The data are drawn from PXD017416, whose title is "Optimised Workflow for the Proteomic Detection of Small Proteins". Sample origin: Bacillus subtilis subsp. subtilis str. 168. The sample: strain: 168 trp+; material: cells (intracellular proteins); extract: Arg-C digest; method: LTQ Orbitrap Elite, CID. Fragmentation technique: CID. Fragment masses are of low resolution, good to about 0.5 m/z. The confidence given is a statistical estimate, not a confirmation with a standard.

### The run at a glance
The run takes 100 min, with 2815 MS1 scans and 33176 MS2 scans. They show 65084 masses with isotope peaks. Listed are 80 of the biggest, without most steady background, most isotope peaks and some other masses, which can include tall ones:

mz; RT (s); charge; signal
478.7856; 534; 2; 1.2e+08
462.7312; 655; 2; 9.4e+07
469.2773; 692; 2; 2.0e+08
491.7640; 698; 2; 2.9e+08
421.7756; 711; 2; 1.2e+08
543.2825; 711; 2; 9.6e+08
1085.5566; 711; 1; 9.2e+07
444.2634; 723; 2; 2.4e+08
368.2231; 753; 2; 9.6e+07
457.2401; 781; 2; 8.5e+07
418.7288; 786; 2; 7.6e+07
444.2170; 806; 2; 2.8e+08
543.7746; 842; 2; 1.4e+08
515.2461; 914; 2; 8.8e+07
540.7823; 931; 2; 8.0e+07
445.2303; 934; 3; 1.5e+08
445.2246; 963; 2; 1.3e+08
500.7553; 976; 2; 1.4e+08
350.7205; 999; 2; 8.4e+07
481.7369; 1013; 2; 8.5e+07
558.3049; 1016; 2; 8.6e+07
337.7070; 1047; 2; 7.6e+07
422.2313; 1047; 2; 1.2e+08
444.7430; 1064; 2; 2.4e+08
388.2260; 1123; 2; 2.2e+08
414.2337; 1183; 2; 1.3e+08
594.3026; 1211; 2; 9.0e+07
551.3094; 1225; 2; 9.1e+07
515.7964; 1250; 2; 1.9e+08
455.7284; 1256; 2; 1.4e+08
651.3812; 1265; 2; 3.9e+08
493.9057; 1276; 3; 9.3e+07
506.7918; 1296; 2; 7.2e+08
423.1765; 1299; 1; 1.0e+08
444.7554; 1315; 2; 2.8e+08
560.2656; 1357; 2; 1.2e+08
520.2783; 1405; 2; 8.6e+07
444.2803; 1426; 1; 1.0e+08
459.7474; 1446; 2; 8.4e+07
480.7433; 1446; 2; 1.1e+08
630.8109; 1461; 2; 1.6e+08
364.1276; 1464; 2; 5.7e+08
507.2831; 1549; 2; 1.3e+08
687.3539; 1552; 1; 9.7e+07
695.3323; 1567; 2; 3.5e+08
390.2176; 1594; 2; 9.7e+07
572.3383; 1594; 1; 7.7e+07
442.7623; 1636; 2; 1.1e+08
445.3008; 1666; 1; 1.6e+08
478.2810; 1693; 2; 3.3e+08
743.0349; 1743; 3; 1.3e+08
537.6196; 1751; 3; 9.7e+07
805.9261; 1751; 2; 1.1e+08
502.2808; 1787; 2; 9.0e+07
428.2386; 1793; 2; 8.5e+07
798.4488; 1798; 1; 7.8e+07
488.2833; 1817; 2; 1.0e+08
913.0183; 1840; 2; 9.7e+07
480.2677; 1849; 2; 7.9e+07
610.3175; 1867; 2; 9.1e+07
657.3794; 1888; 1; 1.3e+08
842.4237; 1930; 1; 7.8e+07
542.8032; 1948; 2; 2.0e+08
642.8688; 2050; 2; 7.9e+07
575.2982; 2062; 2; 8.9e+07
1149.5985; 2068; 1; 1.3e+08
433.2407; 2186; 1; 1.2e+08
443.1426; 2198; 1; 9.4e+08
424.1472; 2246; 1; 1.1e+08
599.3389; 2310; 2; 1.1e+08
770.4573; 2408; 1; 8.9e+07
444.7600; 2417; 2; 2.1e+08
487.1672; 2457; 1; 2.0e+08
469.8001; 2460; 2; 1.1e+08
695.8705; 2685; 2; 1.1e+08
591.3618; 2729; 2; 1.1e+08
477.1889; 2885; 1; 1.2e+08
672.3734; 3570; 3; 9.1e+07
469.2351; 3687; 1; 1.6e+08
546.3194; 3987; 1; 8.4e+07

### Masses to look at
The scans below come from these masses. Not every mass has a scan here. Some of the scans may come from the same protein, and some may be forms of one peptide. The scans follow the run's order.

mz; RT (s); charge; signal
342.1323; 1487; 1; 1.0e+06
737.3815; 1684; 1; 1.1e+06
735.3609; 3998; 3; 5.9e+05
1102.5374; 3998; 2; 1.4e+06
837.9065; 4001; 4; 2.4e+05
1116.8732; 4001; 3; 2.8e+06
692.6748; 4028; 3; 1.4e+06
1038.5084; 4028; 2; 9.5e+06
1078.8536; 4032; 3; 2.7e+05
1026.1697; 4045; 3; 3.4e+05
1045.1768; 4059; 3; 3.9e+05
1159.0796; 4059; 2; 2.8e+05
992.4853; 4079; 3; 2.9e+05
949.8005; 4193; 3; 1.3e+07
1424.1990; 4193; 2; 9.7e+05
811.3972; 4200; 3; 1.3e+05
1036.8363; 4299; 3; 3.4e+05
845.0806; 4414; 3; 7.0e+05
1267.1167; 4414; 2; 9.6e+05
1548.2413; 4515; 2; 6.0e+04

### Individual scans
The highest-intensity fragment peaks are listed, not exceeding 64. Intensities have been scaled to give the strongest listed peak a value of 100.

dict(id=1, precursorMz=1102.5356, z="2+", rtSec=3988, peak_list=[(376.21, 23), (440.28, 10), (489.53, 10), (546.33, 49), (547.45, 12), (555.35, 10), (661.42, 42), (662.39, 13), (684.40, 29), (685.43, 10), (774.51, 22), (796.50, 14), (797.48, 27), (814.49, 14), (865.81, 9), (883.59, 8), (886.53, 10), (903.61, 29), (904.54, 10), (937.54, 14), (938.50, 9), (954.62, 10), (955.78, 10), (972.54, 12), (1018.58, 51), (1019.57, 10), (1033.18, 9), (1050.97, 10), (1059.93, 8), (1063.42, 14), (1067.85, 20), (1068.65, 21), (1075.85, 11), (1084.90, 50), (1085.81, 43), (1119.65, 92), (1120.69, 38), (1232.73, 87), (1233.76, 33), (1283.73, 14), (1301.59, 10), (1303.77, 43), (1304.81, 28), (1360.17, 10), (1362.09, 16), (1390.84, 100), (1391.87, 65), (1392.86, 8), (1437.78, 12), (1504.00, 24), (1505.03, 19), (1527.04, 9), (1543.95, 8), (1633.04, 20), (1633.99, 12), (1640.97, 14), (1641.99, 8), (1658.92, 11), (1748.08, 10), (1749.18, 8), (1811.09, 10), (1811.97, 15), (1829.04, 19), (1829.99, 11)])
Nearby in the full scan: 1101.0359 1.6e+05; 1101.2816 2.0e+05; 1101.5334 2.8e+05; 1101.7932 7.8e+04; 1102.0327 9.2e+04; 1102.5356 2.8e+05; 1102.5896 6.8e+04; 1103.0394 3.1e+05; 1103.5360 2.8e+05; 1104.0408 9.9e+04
Suggested sequence: QSIQDEISALTDEIDGISNR (0.99)
Fragment ions: y3+ at 376.21, y4+ at 489.53, y5+ at 546.33, y6+ at 661.42, y7+ at 774.51, y8+ at 903.61, y9+ at 1018.58, y10+ at 1119.65, y11+ at 1232.73, y12+ at 1303.77, y13+ at 1390.84, y14+ at 1504.00, y15+ at 1633.04, y16+ at 1748.08, b7+ at 814.49, b9+ at 972.54, b12+ at 1301.59, b14+ at 1543.95, b15+ at 1658.92, b17+ at 1829.04, y8-NH3+ at 886.53, b4-NH3+ at 440.28, b5-NH3+ at 555.35, b6-NH3+ at 684.40, b7-H2O+ at 796.50, b7-NH3+ at 797.48, b8-H2O+ at 883.59, b9-H2O+ at 954.62, b10-NH3+ at 1068.65, b12-H2O+ at 1283.73, b15-H2O+ at 1640.97, b17-NH3+ at 1811.97, y5+ iso1 at 547.45, y6+ iso1 at 662.39, b6-NH3+ iso1 at 685.43, y8+ iso1 at 904.54, y9+ iso1 at 1019.57, y10+ iso1 at 1120.69, y11+ iso1 at 1233.76, y12+ iso1 at 1304.81, y13+ iso1 at 1391.87, y14+ iso1 at 1505.03, y15+ iso1 at 1633.99, b15-H2O+ iso1 at 1641.99, y16+ iso1 at 1749.18, b17+ iso1 at 1829.99

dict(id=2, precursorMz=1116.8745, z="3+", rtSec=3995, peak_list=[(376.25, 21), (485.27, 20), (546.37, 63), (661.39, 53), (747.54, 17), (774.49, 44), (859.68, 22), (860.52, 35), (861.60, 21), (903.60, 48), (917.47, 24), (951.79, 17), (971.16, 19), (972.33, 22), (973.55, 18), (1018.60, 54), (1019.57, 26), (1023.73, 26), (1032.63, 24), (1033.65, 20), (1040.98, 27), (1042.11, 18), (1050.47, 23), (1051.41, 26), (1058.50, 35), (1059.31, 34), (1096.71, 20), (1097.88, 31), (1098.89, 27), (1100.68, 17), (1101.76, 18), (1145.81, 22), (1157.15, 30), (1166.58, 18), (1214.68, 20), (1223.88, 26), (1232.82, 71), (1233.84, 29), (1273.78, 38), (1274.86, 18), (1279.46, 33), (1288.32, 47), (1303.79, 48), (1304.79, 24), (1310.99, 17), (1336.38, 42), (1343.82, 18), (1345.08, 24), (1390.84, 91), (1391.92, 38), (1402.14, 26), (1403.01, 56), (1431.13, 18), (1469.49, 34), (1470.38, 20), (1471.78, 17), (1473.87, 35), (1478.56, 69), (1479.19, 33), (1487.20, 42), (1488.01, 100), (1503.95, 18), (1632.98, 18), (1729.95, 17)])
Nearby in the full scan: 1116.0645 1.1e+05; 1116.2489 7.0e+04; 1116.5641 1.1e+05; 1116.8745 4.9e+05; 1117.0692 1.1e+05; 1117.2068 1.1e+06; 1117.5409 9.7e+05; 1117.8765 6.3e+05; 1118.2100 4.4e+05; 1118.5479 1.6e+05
Compared with scan 1, the neutral mass is about 1144.55 Da heavier. Shared peaks include that scan's y7+, y8+, y9+, y11+, y12+, y13+, y14+ and y15+.
Suggested sequence: NTGTQDKATDLQSIQDEISALTDEIDGISNR (0.99)
Fragment ions: y3+ at 376.25, y5+ at 546.37, y6+ at 661.39, y7+ at 774.49, y8+ at 903.60, y9+ at 1018.60, y11+ at 1232.82, y12+ at 1303.79, y13+ at 1390.84, y14+ at 1503.95, y15+ at 1632.98, b9+ at 917.47, b10+ at 1032.63, b11+ at 1145.81, b12+ at 1273.78, b14+ at 1473.87, b19++ at 1023.73, b23++ at 1223.88, b24++ at 1288.32, b25++ at 1345.08, b26++ at 1402.14, b27++ at 1431.13, b28++ at 1487.20, y16-H2O+ at 1729.95, b5-NH3+ at 485.27, b13-NH3+ at 1343.82, b18-H2O++ at 971.16, b22-H2O++ at 1157.15, b24-H2O++ at 1279.46, b28-H2O++ at 1478.56, y11-H2O+ or b23-H2O++ at 1214.68, y9+ iso1 at 1019.57, b10+ iso1 at 1033.65, y11+ iso1 at 1233.84, b12+ iso1 at 1274.86, y12+ iso1 at 1304.79, y13+ iso1 at 1391.92

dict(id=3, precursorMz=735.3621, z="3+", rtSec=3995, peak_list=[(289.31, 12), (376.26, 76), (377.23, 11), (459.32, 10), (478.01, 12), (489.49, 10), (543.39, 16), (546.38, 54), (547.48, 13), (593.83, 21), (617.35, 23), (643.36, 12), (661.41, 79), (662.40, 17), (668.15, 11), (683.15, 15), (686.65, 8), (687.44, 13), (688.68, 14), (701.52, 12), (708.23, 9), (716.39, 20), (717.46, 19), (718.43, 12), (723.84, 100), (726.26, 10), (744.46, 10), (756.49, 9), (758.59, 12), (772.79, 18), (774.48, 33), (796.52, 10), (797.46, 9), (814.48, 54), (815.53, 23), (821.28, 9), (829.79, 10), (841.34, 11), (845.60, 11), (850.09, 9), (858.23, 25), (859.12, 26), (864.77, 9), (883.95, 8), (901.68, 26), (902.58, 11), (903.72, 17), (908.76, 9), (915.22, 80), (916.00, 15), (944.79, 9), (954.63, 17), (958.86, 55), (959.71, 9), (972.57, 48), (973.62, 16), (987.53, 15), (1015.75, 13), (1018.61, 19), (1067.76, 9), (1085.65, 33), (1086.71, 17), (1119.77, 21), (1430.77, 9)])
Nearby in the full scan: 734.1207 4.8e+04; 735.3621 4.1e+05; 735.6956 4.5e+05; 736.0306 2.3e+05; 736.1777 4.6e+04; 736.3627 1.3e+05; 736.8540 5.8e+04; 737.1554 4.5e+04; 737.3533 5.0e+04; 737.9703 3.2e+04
Same neutral mass as scan 1, at another charge and at about the same time. The peaks in common include scan 1's b9+, y3+, y4+, y5+, y6+, y7+, y9+ and y10+.
Suggested sequence: QSIQDEISALTDEIDGISNR (0.99)
Fragment ions: y2+ at 289.31, y3+ at 376.26, y4+ at 489.49, y5+ at 546.38, y6+ at 661.41, y7+ at 774.48, y9+ at 1018.61, y10+ at 1119.77, b6+ at 701.52, b7+ at 814.48, b9+ at 972.57, b10+ at 1085.65, b10++ at 543.39, b11++ at 593.83, b13+ at 1430.77, b14++ at 772.79, b17++ at 915.22, b18++ at 958.86, b19++ at 1015.75, y7-H2O+ at 756.49, b7-H2O+ at 796.52, b9-H2O+ at 954.63, y3+ iso1 at 377.23, y5+ iso1 at 547.48, y6+ iso1 at 662.40, b7+ iso1 at 815.53, b9+ iso1 at 973.62, b10+ iso1 at 1086.71

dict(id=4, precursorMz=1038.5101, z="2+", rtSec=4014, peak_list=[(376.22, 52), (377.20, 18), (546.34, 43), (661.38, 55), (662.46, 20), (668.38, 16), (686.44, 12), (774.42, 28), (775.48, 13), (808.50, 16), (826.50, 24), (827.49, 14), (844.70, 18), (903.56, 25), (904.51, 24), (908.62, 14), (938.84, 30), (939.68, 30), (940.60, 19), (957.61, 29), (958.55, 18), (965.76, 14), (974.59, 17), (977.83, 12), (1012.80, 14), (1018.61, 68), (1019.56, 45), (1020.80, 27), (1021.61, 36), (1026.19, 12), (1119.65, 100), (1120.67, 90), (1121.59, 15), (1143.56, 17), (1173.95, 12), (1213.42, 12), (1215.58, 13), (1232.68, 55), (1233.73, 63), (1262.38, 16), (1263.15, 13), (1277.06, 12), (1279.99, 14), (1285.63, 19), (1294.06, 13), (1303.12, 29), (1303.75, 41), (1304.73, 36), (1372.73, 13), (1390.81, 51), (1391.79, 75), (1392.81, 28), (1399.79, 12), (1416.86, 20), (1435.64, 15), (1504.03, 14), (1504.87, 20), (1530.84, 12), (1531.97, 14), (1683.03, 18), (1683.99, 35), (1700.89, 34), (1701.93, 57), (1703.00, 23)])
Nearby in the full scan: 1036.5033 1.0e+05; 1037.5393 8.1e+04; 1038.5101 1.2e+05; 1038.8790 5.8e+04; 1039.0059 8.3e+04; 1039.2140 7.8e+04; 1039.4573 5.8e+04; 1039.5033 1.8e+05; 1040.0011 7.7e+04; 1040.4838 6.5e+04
Against scan 1, the neutral mass is about 128.05 Da lighter. Recurring here: scan 1's y6+, y7+, y8+, y9+, y10+, y11+, y12+ and y13+. Shifted by that mass: that scan's b7+ to 686.44 (b6+ here), b15+ to 1530.84 (b14+ here), b17+ to 1700.89 (b16+ here).
Suggested sequence: SIQDEISALTDEIDGISNR (0.99)
Fragment ions: y3+ at 376.22, y5+ at 546.34, y6+ at 661.38, y7+ at 774.42, y8+ at 903.56, y9+ at 1018.61, y10+ at 1119.65, y11+ at 1232.68, y12+ at 1303.75, y13+ at 1390.81, b6+ at 686.44, b9+ at 957.61, b14+ at 1530.84, b16+ at 1700.89, y13-H2O+ at 1372.73, b6-H2O+ at 668.38, b8-H2O+ at 826.50, b12-NH3+ at 1285.63, y3+ iso1 at 377.20, y6+ iso1 at 662.46, y7+ iso1 at 775.48, b9+ iso1 at 958.55, y9+ iso1 at 1019.56, y10+ iso1 at 1120.67, y12+ iso1 at 1304.73, b14+ iso1 at 1531.97

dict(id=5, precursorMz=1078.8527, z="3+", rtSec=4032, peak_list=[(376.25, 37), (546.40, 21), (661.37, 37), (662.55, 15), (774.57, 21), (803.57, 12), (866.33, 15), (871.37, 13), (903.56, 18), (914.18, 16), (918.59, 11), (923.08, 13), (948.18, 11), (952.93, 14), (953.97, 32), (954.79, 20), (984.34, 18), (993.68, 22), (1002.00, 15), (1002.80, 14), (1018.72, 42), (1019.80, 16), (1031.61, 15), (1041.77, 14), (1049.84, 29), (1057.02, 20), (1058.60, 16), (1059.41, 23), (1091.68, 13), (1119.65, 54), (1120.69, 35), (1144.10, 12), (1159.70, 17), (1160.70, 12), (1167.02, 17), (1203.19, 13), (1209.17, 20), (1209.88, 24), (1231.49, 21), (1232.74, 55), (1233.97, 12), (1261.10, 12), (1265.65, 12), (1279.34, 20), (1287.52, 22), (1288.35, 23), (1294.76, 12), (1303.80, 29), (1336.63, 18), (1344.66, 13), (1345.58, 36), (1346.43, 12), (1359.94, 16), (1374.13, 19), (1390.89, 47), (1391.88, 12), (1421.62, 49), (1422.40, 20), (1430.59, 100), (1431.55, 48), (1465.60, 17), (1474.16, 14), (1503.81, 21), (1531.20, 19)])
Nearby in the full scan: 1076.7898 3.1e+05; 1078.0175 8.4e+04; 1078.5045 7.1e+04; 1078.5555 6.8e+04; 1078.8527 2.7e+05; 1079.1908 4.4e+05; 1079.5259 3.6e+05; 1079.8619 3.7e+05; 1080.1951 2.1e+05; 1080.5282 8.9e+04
Against scan 2, this peptide measures about 114.07 Da lighter. Recurring here: scan 2's y6+, y7+, y8+, y9+, y11+, y12+, y13+ and y14+. Shifted by that mass: that scan's b9+ to 803.57 (b8+ here), b10+ to 918.59 (b9+ here), b11+ to 1031.61 (b10+ here), b12+ to 1159.70 (b11+ here), b14+ to 1359.94 (b13+ here).
Suggested sequence: TGTQDKATDLQSIQDEISALTDEIDGISNR (0.99)
Fragment ions: y3+ at 376.25, y5+ at 546.40, y6+ at 661.37, y7+ at 774.57, y8+ at 903.56, y9+ at 1018.72, y10+ at 1119.65, y11+ at 1232.74, y12+ at 1303.80, y13+ at 1390.89, y14+ at 1503.81, b8+ at 803.57, b9+ at 918.59, b10+ at 1031.61, b11+ at 1159.70, b13+ at 1359.94, b17++ at 923.08, b19++ at 1002.00, b20++ at 1058.60, b22++ at 1167.02, b23++ at 1231.49, b25++ at 1345.58, b26++ at 1374.13, b27++ at 1430.59, b28++ at 1474.16, b29++ at 1531.20, b17-H2O++ at 914.18, b20-H2O++ at 1049.84, y6+ iso1 at 662.55, y9+ iso1 at 1019.80, y10+ iso1 at 1120.69, b11+ iso1 at 1160.70, y13+ iso1 at 1391.88

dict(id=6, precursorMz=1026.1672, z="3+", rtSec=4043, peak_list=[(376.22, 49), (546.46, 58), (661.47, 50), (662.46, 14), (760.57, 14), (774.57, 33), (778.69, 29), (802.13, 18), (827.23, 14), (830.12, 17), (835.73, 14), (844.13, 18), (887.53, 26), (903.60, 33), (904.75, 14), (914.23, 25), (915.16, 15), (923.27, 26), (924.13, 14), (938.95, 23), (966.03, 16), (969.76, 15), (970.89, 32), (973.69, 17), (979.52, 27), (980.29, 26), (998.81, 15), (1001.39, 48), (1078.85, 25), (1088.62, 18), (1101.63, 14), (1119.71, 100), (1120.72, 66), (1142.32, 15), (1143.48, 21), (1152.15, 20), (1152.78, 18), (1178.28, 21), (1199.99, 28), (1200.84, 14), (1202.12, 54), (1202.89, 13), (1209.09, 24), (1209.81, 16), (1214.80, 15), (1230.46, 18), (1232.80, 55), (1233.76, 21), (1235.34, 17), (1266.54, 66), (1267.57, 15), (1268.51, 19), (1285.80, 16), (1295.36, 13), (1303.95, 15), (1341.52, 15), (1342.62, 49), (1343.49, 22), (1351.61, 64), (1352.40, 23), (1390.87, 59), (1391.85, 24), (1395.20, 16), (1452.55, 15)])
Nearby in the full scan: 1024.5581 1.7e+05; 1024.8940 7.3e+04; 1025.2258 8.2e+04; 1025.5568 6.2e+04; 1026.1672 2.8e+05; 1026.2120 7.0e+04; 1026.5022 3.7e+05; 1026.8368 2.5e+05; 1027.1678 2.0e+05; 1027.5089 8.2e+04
Compared with scan 5, this peptide measures about 158.06 Da lighter. Shared peaks include that scan's y3+, y5+, y6+, y7+, y8+, y10+, y11+ and y13+. Moved by the same mass, divided by the ion's charge: scan 5's b9+ to 760.57 (b7+ here), b17++ to 844.13 (b15++ here), b19++ to 923.27 (b17++ here), b20++ to 979.52 (b18++ here), b23++ to 1152.15 (b21++ here).
Suggested sequence: TQDKATDLQSIQDEISALTDEIDGISNR (0.90)
Fragment ions: y3+ at 376.22, y5+ at 546.46, y6+ at 661.47, y7+ at 774.57, y8+ at 903.60, y10+ at 1119.71, y11+ at 1232.80, y13+ at 1390.87, b7+ at 760.57, b10+ at 1088.62, b15++ at 844.13, b16++ at 887.53, b17++ at 923.27, b18++ at 979.52, b21++ at 1152.15, b23++ at 1266.54, b25++ at 1351.61, y10-H2O+ at 1101.63, y11-H2O+ at 1214.80, b14-H2O++ at 778.69, b17-H2O++ at 914.23, b20-H2O++ at 1078.85, a9+ at 973.69, y12-H2O+ or b24-H2O++ at 1285.80, y6+ iso1 at 662.46, y8+ iso1 at 904.75, y10+ iso1 at 1120.72, y11+ iso1 at 1233.76, y13+ iso1 at 1391.85

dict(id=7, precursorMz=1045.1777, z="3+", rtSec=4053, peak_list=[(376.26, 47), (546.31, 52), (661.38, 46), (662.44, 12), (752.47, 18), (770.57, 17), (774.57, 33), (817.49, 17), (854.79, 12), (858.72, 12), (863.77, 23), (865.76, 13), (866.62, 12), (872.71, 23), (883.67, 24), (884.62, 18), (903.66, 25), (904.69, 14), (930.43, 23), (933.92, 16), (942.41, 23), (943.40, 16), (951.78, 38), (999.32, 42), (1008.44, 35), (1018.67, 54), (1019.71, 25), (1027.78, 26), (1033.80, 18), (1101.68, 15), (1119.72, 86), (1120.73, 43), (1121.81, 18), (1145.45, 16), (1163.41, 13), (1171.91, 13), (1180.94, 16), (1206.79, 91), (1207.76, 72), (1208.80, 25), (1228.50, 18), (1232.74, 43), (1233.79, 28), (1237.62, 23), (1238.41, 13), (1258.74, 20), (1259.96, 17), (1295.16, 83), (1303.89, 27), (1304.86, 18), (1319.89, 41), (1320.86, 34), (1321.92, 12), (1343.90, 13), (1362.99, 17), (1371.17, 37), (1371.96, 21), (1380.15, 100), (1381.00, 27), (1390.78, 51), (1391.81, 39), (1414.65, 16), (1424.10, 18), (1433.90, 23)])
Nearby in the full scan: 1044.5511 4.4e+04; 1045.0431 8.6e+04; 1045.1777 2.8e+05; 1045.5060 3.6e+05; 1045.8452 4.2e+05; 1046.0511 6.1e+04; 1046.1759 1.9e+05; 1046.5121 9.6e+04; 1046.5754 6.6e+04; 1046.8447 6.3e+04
Against scan 6, this peptide measures about 57.03 Da heavier. Shared peaks include that scan's y3+, y5+, y6+, y7+, y8+, y10+, y11+ and y13+. Shifted by that mass, divided by the ion's charge: scan 6's b7+ to 817.49 (b8+ here), b15++ to 872.71 (b16++ here), b17++ to 951.78 (b18++ here), b18++ to 1008.44 (b19++ here), b21++ to 1180.94 (b22++ here).
Suggested sequence: GTQDKATDLQSIQDEISALTDEIDGISNR (0.99)
Fragment ions: y3+ at 376.26, y5+ at 546.31, y6+ at 661.38, y7+ at 774.57, y8+ at 903.66, y9+ at 1018.67, y10+ at 1119.72, y11+ at 1232.74, y12+ at 1303.89, y13+ at 1390.78, y14++ at 752.47, b8+ at 817.49, b9+ at 930.43, b12+ at 1258.74, b16++ at 872.71, b18++ at 951.78, b19++ at 1008.44, b22++ at 1180.94, b26++ at 1380.15, y10-H2O+ at 1101.68, b16-H2O++ at 863.77, b19-H2O++ at 999.32, b22-H2O++ at 1171.91, y6+ iso1 at 662.44, y8+ iso1 at 904.69, y9+ iso1 at 1019.71, y10+ iso1 at 1120.73, y11+ iso1 at 1233.79, y12+ iso1 at 1304.86, y13+ iso1 at 1391.81

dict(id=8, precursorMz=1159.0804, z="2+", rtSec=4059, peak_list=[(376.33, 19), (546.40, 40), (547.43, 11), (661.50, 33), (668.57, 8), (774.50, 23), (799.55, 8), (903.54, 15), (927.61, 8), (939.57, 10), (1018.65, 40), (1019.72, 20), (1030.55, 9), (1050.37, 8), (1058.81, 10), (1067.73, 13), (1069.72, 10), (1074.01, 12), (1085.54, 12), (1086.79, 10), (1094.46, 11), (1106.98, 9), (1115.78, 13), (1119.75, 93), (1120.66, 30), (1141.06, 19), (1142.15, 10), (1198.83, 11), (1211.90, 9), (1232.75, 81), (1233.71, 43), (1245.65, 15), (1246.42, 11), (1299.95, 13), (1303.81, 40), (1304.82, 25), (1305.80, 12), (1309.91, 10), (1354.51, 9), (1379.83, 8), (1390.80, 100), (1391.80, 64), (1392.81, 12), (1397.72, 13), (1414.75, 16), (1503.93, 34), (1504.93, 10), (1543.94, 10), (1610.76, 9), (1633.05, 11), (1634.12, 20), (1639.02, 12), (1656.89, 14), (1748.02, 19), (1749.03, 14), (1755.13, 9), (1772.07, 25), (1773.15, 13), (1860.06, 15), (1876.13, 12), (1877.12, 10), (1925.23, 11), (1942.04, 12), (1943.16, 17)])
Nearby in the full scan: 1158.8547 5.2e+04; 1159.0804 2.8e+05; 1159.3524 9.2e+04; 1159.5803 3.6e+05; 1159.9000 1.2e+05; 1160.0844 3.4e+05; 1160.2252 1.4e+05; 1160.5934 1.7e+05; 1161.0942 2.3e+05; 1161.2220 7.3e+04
Compared with scan 3, the neutral mass is about 113.08 Da heavier. The peaks in common include scan 3's y3+, y5+, y6+, y7+, y9+ and y10+. Shifted by that mass: scan 3's b7+ to 927.61 (b8+ here), b9+ to 1085.54 (b10+ here), b10+ to 1198.83 (b11+ here), b13+ to 1543.94 (b14+ here).
Suggested sequence: LQSIQDEISALTDEIDGISNR (0.99)
Fragment ions: y3+ at 376.33, y5+ at 546.40, y6+ at 661.50, y7+ at 774.50, y8+ at 903.54, y9+ at 1018.65, y10+ at 1119.75, y11+ at 1232.75, y12+ at 1303.81, y13+ at 1390.80, y14+ at 1503.93, y15+ at 1633.05, y16+ at 1748.02, y17+ at 1876.13, b8+ at 927.61, b10+ at 1085.54, b11+ at 1198.83, b12+ at 1299.95, b13+ at 1414.75, b14+ at 1543.94, b15+ at 1656.89, b16+ at 1772.07, b18+ at 1942.04, b6-NH3+ at 668.57, b10-H2O+ at 1067.73, b13-NH3+ at 1397.72, b15-H2O+ at 1639.02, y5+ iso1 at 547.43, y9+ iso1 at 1019.72, y10+ iso1 at 1120.66, y11+ iso1 at 1233.71, y12+ iso1 at 1304.82, y13+ iso1 at 1391.80, y14+ iso1 at 1504.93, y16+ iso1 at 1749.03, b16+ iso1 at 1773.15, y17+ iso1 at 1877.12

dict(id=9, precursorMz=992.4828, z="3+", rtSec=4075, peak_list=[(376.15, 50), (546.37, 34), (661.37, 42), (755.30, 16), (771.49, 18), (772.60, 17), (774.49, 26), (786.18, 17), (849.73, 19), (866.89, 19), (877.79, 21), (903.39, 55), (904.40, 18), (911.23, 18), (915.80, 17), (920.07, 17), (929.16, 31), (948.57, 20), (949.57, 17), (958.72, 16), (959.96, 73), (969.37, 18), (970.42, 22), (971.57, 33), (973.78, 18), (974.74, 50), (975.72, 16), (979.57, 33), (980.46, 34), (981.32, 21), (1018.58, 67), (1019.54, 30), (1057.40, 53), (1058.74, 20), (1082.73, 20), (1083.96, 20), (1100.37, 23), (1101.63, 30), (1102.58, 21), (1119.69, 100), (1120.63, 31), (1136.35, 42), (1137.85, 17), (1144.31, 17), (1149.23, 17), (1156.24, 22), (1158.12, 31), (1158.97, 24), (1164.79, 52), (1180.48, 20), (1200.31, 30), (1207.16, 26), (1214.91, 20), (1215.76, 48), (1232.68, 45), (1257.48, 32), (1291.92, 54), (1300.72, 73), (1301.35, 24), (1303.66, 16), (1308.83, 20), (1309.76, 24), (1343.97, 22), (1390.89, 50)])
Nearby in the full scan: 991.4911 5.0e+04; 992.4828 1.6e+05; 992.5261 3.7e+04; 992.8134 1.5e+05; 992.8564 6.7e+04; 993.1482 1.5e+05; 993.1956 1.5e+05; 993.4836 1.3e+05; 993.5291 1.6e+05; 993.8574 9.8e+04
Compared with scan 6, the neutral mass is about 101.05 Da lighter. Recurring here: that scan's y3+, y5+, y6+, y7+, y8+, y10+, y11+ and y13+. Moved by the same mass, divided by the ion's charge: that scan's b18++ to 929.16 (b17++ here), b21++ to 1101.63 (b20++ here), b23++ to 1215.76 (b22++ here), b25++ to 1300.72 (b24++ here).
Suggested sequence: QDKATDLQSIQDEISALTDEIDGISNR (0.99)
Fragment ions: y3+ at 376.15, y5+ at 546.37, y6+ at 661.37, y7+ at 774.49, y8+ at 903.39, y9+ at 1018.58, y10+ at 1119.69, y11+ at 1232.68, y12+ at 1303.66, y13+ at 1390.89, b17++ at 929.16, b18++ at 979.57, b20++ at 1101.63, b21++ at 1158.12, b22++ at 1215.76, b24++ at 1300.72, b10-H2O+ at 1082.73, b17-H2O++ at 920.07, b21-H2O++ at 1149.23, b9-NH3+ or b18-H2O++ at 970.42, y8+ iso1 at 904.40, y9+ iso1 at 1019.54, y10+ iso1 at 1120.63

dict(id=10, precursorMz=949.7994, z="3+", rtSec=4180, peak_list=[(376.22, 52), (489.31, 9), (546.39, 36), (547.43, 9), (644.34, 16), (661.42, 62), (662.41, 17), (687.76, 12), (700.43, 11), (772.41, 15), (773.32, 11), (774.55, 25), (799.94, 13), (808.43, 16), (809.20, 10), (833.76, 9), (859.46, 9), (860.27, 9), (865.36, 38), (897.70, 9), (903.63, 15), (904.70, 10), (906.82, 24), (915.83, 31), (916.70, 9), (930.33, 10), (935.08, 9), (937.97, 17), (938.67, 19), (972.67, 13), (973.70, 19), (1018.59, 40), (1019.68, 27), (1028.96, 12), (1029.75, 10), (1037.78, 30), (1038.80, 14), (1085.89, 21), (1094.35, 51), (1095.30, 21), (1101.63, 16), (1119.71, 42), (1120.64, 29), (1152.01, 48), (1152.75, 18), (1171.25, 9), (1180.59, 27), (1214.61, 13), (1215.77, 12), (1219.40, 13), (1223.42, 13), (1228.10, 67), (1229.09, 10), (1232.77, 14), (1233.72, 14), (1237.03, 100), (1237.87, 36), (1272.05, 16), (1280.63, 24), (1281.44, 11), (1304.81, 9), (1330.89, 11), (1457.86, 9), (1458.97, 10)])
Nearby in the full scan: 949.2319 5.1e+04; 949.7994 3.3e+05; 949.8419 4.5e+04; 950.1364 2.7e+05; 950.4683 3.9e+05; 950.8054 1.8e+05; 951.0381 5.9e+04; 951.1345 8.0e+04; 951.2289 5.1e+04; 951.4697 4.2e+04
Compared with scan 9, this peptide measures about 128.05 Da lighter. The peaks in common include scan 9's y3+, y5+, y6+, y7+, y8+, y9+, y10+ and y11+. Moved by the same mass, divided by the ion's charge: scan 9's b17++ to 865.36 (b16++ here), b18++ to 915.83 (b17++ here), b20++ to 1037.78 (b19++ here), b21++ to 1094.35 (b20++ here), b22++ to 1152.01 (b21++ here).
Suggested sequence: DKATDLQSIQDEISALTDEIDGISNR (0.99)
Fragment ions: y3+ at 376.22, y4+ at 489.31, y5+ at 546.39, y6+ at 661.42, y7+ at 774.55, y8+ at 903.63, y9+ at 1018.59, y10+ at 1119.71, y11+ at 1232.77, y17++ at 938.67, b6+ at 644.34, b7+ at 772.41, b8+ at 859.46, b9+ at 972.67, b13+ at 1457.86, b16++ at 865.36, b17++ at 915.83, b19++ at 1037.78, b20++ at 1094.35, b21++ at 1152.01, b23++ at 1237.03, y10-H2O+ at 1101.63, b22-H2O++ at 1171.25, y5+ iso1 at 547.43, y6+ iso1 at 662.41, y8+ iso1 at 904.70, y9+ iso1 at 1019.68, y10+ iso1 at 1120.64, b13+ iso1 at 1458.97

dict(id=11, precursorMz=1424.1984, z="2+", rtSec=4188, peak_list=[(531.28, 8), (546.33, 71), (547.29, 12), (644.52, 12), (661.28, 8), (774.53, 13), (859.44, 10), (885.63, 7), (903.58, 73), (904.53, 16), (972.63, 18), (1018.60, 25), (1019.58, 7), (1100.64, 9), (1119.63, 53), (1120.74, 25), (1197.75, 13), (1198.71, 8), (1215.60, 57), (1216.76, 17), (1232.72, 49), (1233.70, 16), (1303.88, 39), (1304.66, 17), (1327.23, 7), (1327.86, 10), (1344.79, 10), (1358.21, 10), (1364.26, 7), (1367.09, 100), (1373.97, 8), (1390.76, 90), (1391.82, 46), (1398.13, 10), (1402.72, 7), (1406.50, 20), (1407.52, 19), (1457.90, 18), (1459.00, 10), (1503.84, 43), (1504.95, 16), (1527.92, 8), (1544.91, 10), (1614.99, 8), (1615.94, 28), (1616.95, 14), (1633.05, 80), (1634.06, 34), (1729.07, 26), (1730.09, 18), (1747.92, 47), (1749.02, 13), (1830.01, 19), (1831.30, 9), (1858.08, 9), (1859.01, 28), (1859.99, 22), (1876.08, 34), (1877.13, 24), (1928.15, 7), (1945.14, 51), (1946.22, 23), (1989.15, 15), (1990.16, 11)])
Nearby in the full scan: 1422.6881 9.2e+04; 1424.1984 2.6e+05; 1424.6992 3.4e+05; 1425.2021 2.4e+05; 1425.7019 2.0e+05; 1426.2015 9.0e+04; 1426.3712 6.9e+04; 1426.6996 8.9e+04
Same neutral mass as scan 10, at another charge and at about the same time. Shared peaks include scan 10's b9+, b13+, y5+, y7+, y8+, y9+, y10+ and y11+.
Suggested sequence: DKATDLQSIQDEISALTDEIDGISNR (0.99)
Fragment ions: y5+ at 546.33, y7+ at 774.53, y8+ at 903.58, y9+ at 1018.60, y10+ at 1119.63, y11+ at 1232.72, y12+ at 1303.88, y13+ at 1390.76, y14+ at 1503.84, y15+ at 1633.05, y16+ at 1747.92, y17+ at 1876.08, y18+ at 1989.15, y25++ at 1367.09, b5+ at 531.28, b6+ at 644.52, b8+ at 859.44, b9+ at 972.63, b10+ at 1100.64, b11+ at 1215.60, b12+ at 1344.79, b13+ at 1457.90, b14+ at 1544.91, b15+ at 1615.94, b16+ at 1729.07, b17+ at 1830.01, b18+ at 1945.14, y8-H2O+ at 885.63, y15-H2O+ at 1614.99, y17-H2O+ at 1858.08, y17-NH3+ at 1859.01, b11-H2O+ at 1197.75, b12-NH3+ at 1327.86, b14-NH3+ at 1527.92, b18-NH3+ at 1928.15, y5+ iso1 at 547.29, y8+ iso1 at 904.53, y9+ iso1 at 1019.58, y10+ iso1 at 1120.74, b11+ iso1 at 1216.76, y11+ iso1 at 1233.70, y13+ iso1 at 1391.82, b13+ iso1 at 1459.00, y14+ iso1 at 1504.95, b15+ iso1 at 1616.95, y15+ iso1 at 1634.06, b16+ iso1 at 1730.09, y16+ iso1 at 1749.02, y17-NH3+ iso1 at 1859.99, y17+ iso1 at 1877.13, b18+ iso1 at 1946.22, y18+ iso1 at 1990.16

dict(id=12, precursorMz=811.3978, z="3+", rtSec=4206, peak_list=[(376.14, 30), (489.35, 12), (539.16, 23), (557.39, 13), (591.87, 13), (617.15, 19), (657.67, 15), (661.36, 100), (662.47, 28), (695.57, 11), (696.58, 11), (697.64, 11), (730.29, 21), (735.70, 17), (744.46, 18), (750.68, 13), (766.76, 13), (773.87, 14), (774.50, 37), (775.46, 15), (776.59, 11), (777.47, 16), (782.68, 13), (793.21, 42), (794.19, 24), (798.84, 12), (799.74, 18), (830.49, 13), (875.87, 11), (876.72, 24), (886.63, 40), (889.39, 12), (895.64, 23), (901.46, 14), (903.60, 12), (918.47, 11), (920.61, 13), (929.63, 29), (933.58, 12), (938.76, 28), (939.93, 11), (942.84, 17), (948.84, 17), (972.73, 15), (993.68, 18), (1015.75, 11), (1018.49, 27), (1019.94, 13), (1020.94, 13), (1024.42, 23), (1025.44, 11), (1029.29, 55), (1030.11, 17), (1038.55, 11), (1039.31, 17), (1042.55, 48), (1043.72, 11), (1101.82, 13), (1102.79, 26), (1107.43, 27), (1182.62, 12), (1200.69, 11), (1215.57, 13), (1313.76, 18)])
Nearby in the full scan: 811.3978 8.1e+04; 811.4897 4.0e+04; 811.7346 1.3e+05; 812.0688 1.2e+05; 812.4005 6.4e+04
Relative to scan 8, this peptide measures about 115.03 Da heavier. The peaks in common include scan 8's y3+, y6+, y7+, y8+ and y9+. Moved by the same mass: that scan's b8+ to 1042.55 (b9+ here), b10+ to 1200.69 (b11+ here), b11+ to 1313.76 (b12+ here).
Suggested sequence: DLQSIQDEISALTDEIDGISNR (0.99)
Fragment ions: y3+ at 376.14, y4+ at 489.35, y6+ at 661.36, y7+ at 774.50, y8+ at 903.60, y9+ at 1018.49, y11++ at 617.15, y17++ at 938.76, y19++ at 1038.55, y20++ at 1102.79, b5+ at 557.39, b9+ at 1042.55, b11+ at 1200.69, b12+ at 1313.76, b12++ at 657.67, b16++ at 886.63, b18++ at 972.73, b19++ at 1029.29, b8+ or y17-H2O++ at 929.63, y6+ iso1 at 662.47, y7+ iso1 at 775.46, b9+ iso1 at 1043.72

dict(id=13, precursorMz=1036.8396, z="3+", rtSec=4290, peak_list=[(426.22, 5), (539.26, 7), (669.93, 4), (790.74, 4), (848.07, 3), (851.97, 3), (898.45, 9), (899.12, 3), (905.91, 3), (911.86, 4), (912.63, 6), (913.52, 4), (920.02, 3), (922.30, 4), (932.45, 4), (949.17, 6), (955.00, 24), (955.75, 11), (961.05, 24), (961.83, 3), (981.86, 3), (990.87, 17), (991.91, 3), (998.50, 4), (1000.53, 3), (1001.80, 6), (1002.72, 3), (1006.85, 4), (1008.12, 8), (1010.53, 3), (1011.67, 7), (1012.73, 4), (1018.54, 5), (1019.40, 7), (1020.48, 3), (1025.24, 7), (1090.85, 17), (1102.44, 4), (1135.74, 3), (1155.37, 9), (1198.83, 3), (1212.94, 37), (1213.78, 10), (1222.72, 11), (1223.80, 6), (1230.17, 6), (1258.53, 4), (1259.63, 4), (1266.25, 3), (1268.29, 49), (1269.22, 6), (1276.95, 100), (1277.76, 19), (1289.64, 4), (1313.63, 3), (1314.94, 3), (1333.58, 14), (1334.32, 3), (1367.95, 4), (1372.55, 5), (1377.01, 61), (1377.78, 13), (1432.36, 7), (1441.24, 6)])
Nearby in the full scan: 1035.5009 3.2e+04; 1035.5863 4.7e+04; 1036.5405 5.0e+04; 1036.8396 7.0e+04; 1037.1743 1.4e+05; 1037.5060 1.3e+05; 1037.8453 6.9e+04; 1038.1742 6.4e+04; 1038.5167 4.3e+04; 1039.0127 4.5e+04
Compared with scan 12, the neutral mass is about 676.33 Da heavier. Recurring here: that scan's b12+. Moved by the same mass, divided by the ion's charge: that scan's y11++ to 955.00 (y17++ here), y17++ to 1276.95 (y23++ here), y19++ to 1377.01 (y25++ here).
Suggested sequence: DLQSIQDEISALTDEIDGISNRTEFNGK (0.99)
Fragment ions: y11+ at 1222.72, y15++ at 848.07, y16++ at 898.45, y17++ at 955.00, y18++ at 990.87, y20++ at 1090.85, y21++ at 1155.37, y22++ at 1212.94, y23++ at 1276.95, y24++ at 1333.58, y25++ at 1377.01, y26+++ at 961.05, b12+ at 1313.63, b5-H2O+ at 539.26, y11+ iso1 at 1223.80

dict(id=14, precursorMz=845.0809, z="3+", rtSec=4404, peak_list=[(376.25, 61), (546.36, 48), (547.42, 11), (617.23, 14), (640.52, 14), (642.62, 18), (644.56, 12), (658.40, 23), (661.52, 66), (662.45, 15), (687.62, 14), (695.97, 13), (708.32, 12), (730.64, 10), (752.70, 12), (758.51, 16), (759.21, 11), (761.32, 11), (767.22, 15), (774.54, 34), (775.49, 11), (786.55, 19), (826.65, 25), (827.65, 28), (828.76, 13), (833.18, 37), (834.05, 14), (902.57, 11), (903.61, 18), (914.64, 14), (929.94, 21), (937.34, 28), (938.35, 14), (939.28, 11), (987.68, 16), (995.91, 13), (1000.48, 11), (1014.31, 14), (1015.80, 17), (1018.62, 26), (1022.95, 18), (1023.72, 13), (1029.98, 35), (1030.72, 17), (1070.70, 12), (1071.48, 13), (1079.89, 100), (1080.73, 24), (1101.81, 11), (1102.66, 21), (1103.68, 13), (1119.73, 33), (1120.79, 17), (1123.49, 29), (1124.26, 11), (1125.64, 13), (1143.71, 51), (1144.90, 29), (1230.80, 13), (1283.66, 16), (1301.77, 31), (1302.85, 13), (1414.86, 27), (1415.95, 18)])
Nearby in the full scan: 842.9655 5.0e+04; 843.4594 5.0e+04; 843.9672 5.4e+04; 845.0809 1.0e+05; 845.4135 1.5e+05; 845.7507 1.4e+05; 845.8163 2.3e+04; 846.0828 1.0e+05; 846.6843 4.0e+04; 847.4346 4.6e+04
Against scan 12, the neutral mass is about 101.05 Da heavier. The peaks in common include that scan's y3+, y6+, y7+, y8+, y9+ and y11++. Moved by the same mass, divided by the ion's charge: that scan's b5+ to 658.40 (b6+ here), b9+ to 1143.71 (b10+ here), b11+ to 1301.77 (b12+ here), b12+ to 1414.86 (b13+ here), b12++ to 708.32 (b13++ here).
Suggested sequence: TDLQSIQDEISALTDEIDGISNR (0.99)
Fragment ions: y3+ at 376.25, y5+ at 546.36, y6+ at 661.52, y7+ at 774.54, y8+ at 903.61, y9+ at 1018.62, y10+ at 1119.73, y11++ at 617.23, y13++ at 695.97, y14++ at 752.70, b6+ at 658.40, b7+ at 786.55, b10+ at 1143.71, b11+ at 1230.80, b12+ at 1301.77, b13+ at 1414.86, b13++ at 708.32, b17++ at 937.34, b20++ at 1079.89, b21++ at 1123.49, b6-H2O+ at 640.52, b10-H2O+ at 1125.64, b12-H2O++ at 642.62, b19-H2O++ at 1014.31, b20-H2O++ at 1070.70, b14++ or a7+ at 758.51, y20++ or y10-NH3+ at 1102.66, y5+ iso1 at 547.42, y6+ iso1 at 662.45, y7+ iso1 at 775.49, y10+ iso1 at 1120.79, b10+ iso1 at 1144.90, b12+ iso1 at 1302.85, b13+ iso1 at 1415.95

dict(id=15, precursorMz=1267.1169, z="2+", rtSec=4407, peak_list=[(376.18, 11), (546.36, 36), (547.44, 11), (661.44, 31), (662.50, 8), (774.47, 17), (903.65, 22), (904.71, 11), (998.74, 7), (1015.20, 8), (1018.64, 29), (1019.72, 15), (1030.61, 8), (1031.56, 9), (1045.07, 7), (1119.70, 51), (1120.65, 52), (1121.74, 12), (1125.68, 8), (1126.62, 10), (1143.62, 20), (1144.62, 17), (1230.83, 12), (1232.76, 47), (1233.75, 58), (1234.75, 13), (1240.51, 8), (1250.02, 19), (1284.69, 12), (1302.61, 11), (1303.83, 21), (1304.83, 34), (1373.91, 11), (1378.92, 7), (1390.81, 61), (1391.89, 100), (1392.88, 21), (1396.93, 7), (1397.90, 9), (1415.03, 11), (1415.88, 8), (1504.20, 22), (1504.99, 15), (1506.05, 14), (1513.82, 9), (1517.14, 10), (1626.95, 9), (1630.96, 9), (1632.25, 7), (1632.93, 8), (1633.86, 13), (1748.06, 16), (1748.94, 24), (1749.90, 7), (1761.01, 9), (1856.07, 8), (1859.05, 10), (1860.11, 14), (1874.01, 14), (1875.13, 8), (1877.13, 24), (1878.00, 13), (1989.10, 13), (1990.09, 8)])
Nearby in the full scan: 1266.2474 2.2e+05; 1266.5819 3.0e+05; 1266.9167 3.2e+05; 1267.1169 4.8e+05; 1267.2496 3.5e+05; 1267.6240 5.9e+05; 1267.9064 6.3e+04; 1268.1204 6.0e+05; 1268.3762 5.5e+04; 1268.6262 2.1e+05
Same neutral mass as scan 14, in a different charge state and at about the same time. Shared peaks include that scan's b13+, y3+, y5+, y6+, y7+, y8+, y9+ and y10+.
Suggested sequence: TDLQSIQDEISALTDEIDGISNR (0.99)
Fragment ions: y3+ at 376.18, y5+ at 546.36, y6+ at 661.44, y7+ at 774.47, y8+ at 903.65, y9+ at 1018.64, y10+ at 1119.70, y11+ at 1232.76, y12+ at 1303.83, y13+ at 1390.81, y15+ at 1632.93, y16+ at 1748.06, y18+ at 1989.10, b9+ at 1030.61, b10+ at 1143.62, b11+ at 1230.83, b13+ at 1415.03, b15+ at 1630.96, y17-NH3+ at 1859.05, b10-H2O+ at 1125.68, b10-NH3+ at 1126.62, b12-NH3+ at 1284.69, b13-H2O+ at 1396.93, b13-NH3+ at 1397.90, b17-NH3+ at 1856.07, y5+ iso1 at 547.44, y6+ iso1 at 662.50, y8+ iso1 at 904.71, y9+ iso1 at 1019.72, b10+ iso1 at 1144.62, b13+ iso1 at 1415.88, y17-NH3+ iso1 at 1860.11, y18+ iso1 at 1990.09

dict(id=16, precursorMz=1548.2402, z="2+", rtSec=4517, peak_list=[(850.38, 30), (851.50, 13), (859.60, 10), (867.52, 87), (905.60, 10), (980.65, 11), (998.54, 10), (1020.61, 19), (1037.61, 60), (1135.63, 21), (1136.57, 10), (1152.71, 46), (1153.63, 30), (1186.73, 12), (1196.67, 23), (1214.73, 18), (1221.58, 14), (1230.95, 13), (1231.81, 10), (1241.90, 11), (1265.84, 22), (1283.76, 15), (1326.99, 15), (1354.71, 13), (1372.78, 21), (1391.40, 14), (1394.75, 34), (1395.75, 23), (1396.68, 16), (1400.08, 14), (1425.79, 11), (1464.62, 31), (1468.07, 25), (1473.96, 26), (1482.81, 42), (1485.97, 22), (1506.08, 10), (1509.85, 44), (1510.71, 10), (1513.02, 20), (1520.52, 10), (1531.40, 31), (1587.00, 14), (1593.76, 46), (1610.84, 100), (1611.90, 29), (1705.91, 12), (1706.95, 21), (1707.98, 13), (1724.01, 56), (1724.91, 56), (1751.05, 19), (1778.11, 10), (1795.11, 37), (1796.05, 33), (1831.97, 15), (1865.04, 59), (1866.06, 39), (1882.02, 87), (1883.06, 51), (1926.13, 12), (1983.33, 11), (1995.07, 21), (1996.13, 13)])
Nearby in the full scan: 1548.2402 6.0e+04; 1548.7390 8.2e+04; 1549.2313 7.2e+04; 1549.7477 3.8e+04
Suggested sequence: ATDLQSIQDEISALTDEIDGISNRTEFN (0.99)
Fragment ions: y7+ at 867.52, y8+ at 980.65, y9+ at 1037.61, y10+ at 1152.71, y11+ at 1265.84, y12+ at 1394.75, y13+ at 1509.85, y14+ at 1610.84, y15+ at 1724.01, y16+ at 1795.11, y17+ at 1882.02, y18+ at 1995.07, y27++ at 1513.02, b11+ at 1214.73, b13+ at 1372.78, b14+ at 1485.97, b15+ at 1587.00, y9-NH3+ at 1020.61, y10-NH3+ at 1135.63, y15-H2O+ at 1705.91, y15-NH3+ at 1706.95, b11-H2O+ at 1196.67, b12-H2O+ at 1283.76, b13-H2O+ at 1354.71, b18-H2O+ at 1926.13, a11+ at 1186.73, y10-NH3+ iso1 at 1136.57, y10+ iso1 at 1153.63, y12+ iso1 at 1395.75, y13+ iso1 at 1510.71, y14+ iso1 at 1611.90, y15-NH3+ iso1 at 1707.98, y15+ iso1 at 1724.91, y16+ iso1 at 1796.05, y17+ iso1 at 1883.06, y18+ iso1 at 1996.13

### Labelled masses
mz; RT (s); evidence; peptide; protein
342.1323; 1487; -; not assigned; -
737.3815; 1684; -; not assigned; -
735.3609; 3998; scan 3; QSIQDEISALTDEIDGISNR; hag
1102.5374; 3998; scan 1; QSIQDEISALTDEIDGISNR; hag
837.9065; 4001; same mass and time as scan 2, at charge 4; NTGTQDKATDLQSIQDEISALTDEIDGISNR; hag
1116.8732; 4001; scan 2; NTGTQDKATDLQSIQDEISALTDEIDGISNR; hag
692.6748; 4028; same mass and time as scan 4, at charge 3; SIQDEISALTDEIDGISNR; hag
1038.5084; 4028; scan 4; SIQDEISALTDEIDGISNR; hag
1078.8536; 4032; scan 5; TGTQDKATDLQSIQDEISALTDEIDGISNR; hag
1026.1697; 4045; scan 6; TQDKATDLQSIQDEISALTDEIDGISNR; hag
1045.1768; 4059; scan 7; GTQDKATDLQSIQDEISALTDEIDGISNR; hag
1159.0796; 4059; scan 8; LQSIQDEISALTDEIDGISNR; hag
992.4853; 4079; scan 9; QDKATDLQSIQDEISALTDEIDGISNR; hag
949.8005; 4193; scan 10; DKATDLQSIQDEISALTDEIDGISNR; hag
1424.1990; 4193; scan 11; DKATDLQSIQDEISALTDEIDGISNR; hag
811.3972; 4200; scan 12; DLQSIQDEISALTDEIDGISNR; hag
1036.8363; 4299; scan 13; DLQSIQDEISALTDEIDGISNRTEFNGK; hag
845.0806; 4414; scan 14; TDLQSIQDEISALTDEIDGISNR; hag
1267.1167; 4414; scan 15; TDLQSIQDEISALTDEIDGISNR; hag
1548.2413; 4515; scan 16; ATDLQSIQDEISALTDEIDGISNRTEFN; hag

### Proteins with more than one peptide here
- Scans 1, 2, 3, 4, 5, 6, 7, 8, 9, 10, 11, 12, 13, 14, 15 and 16: 13 peptides of Flagellin (hag, P02968). These scans cover residues 99-135 of its 304 residues.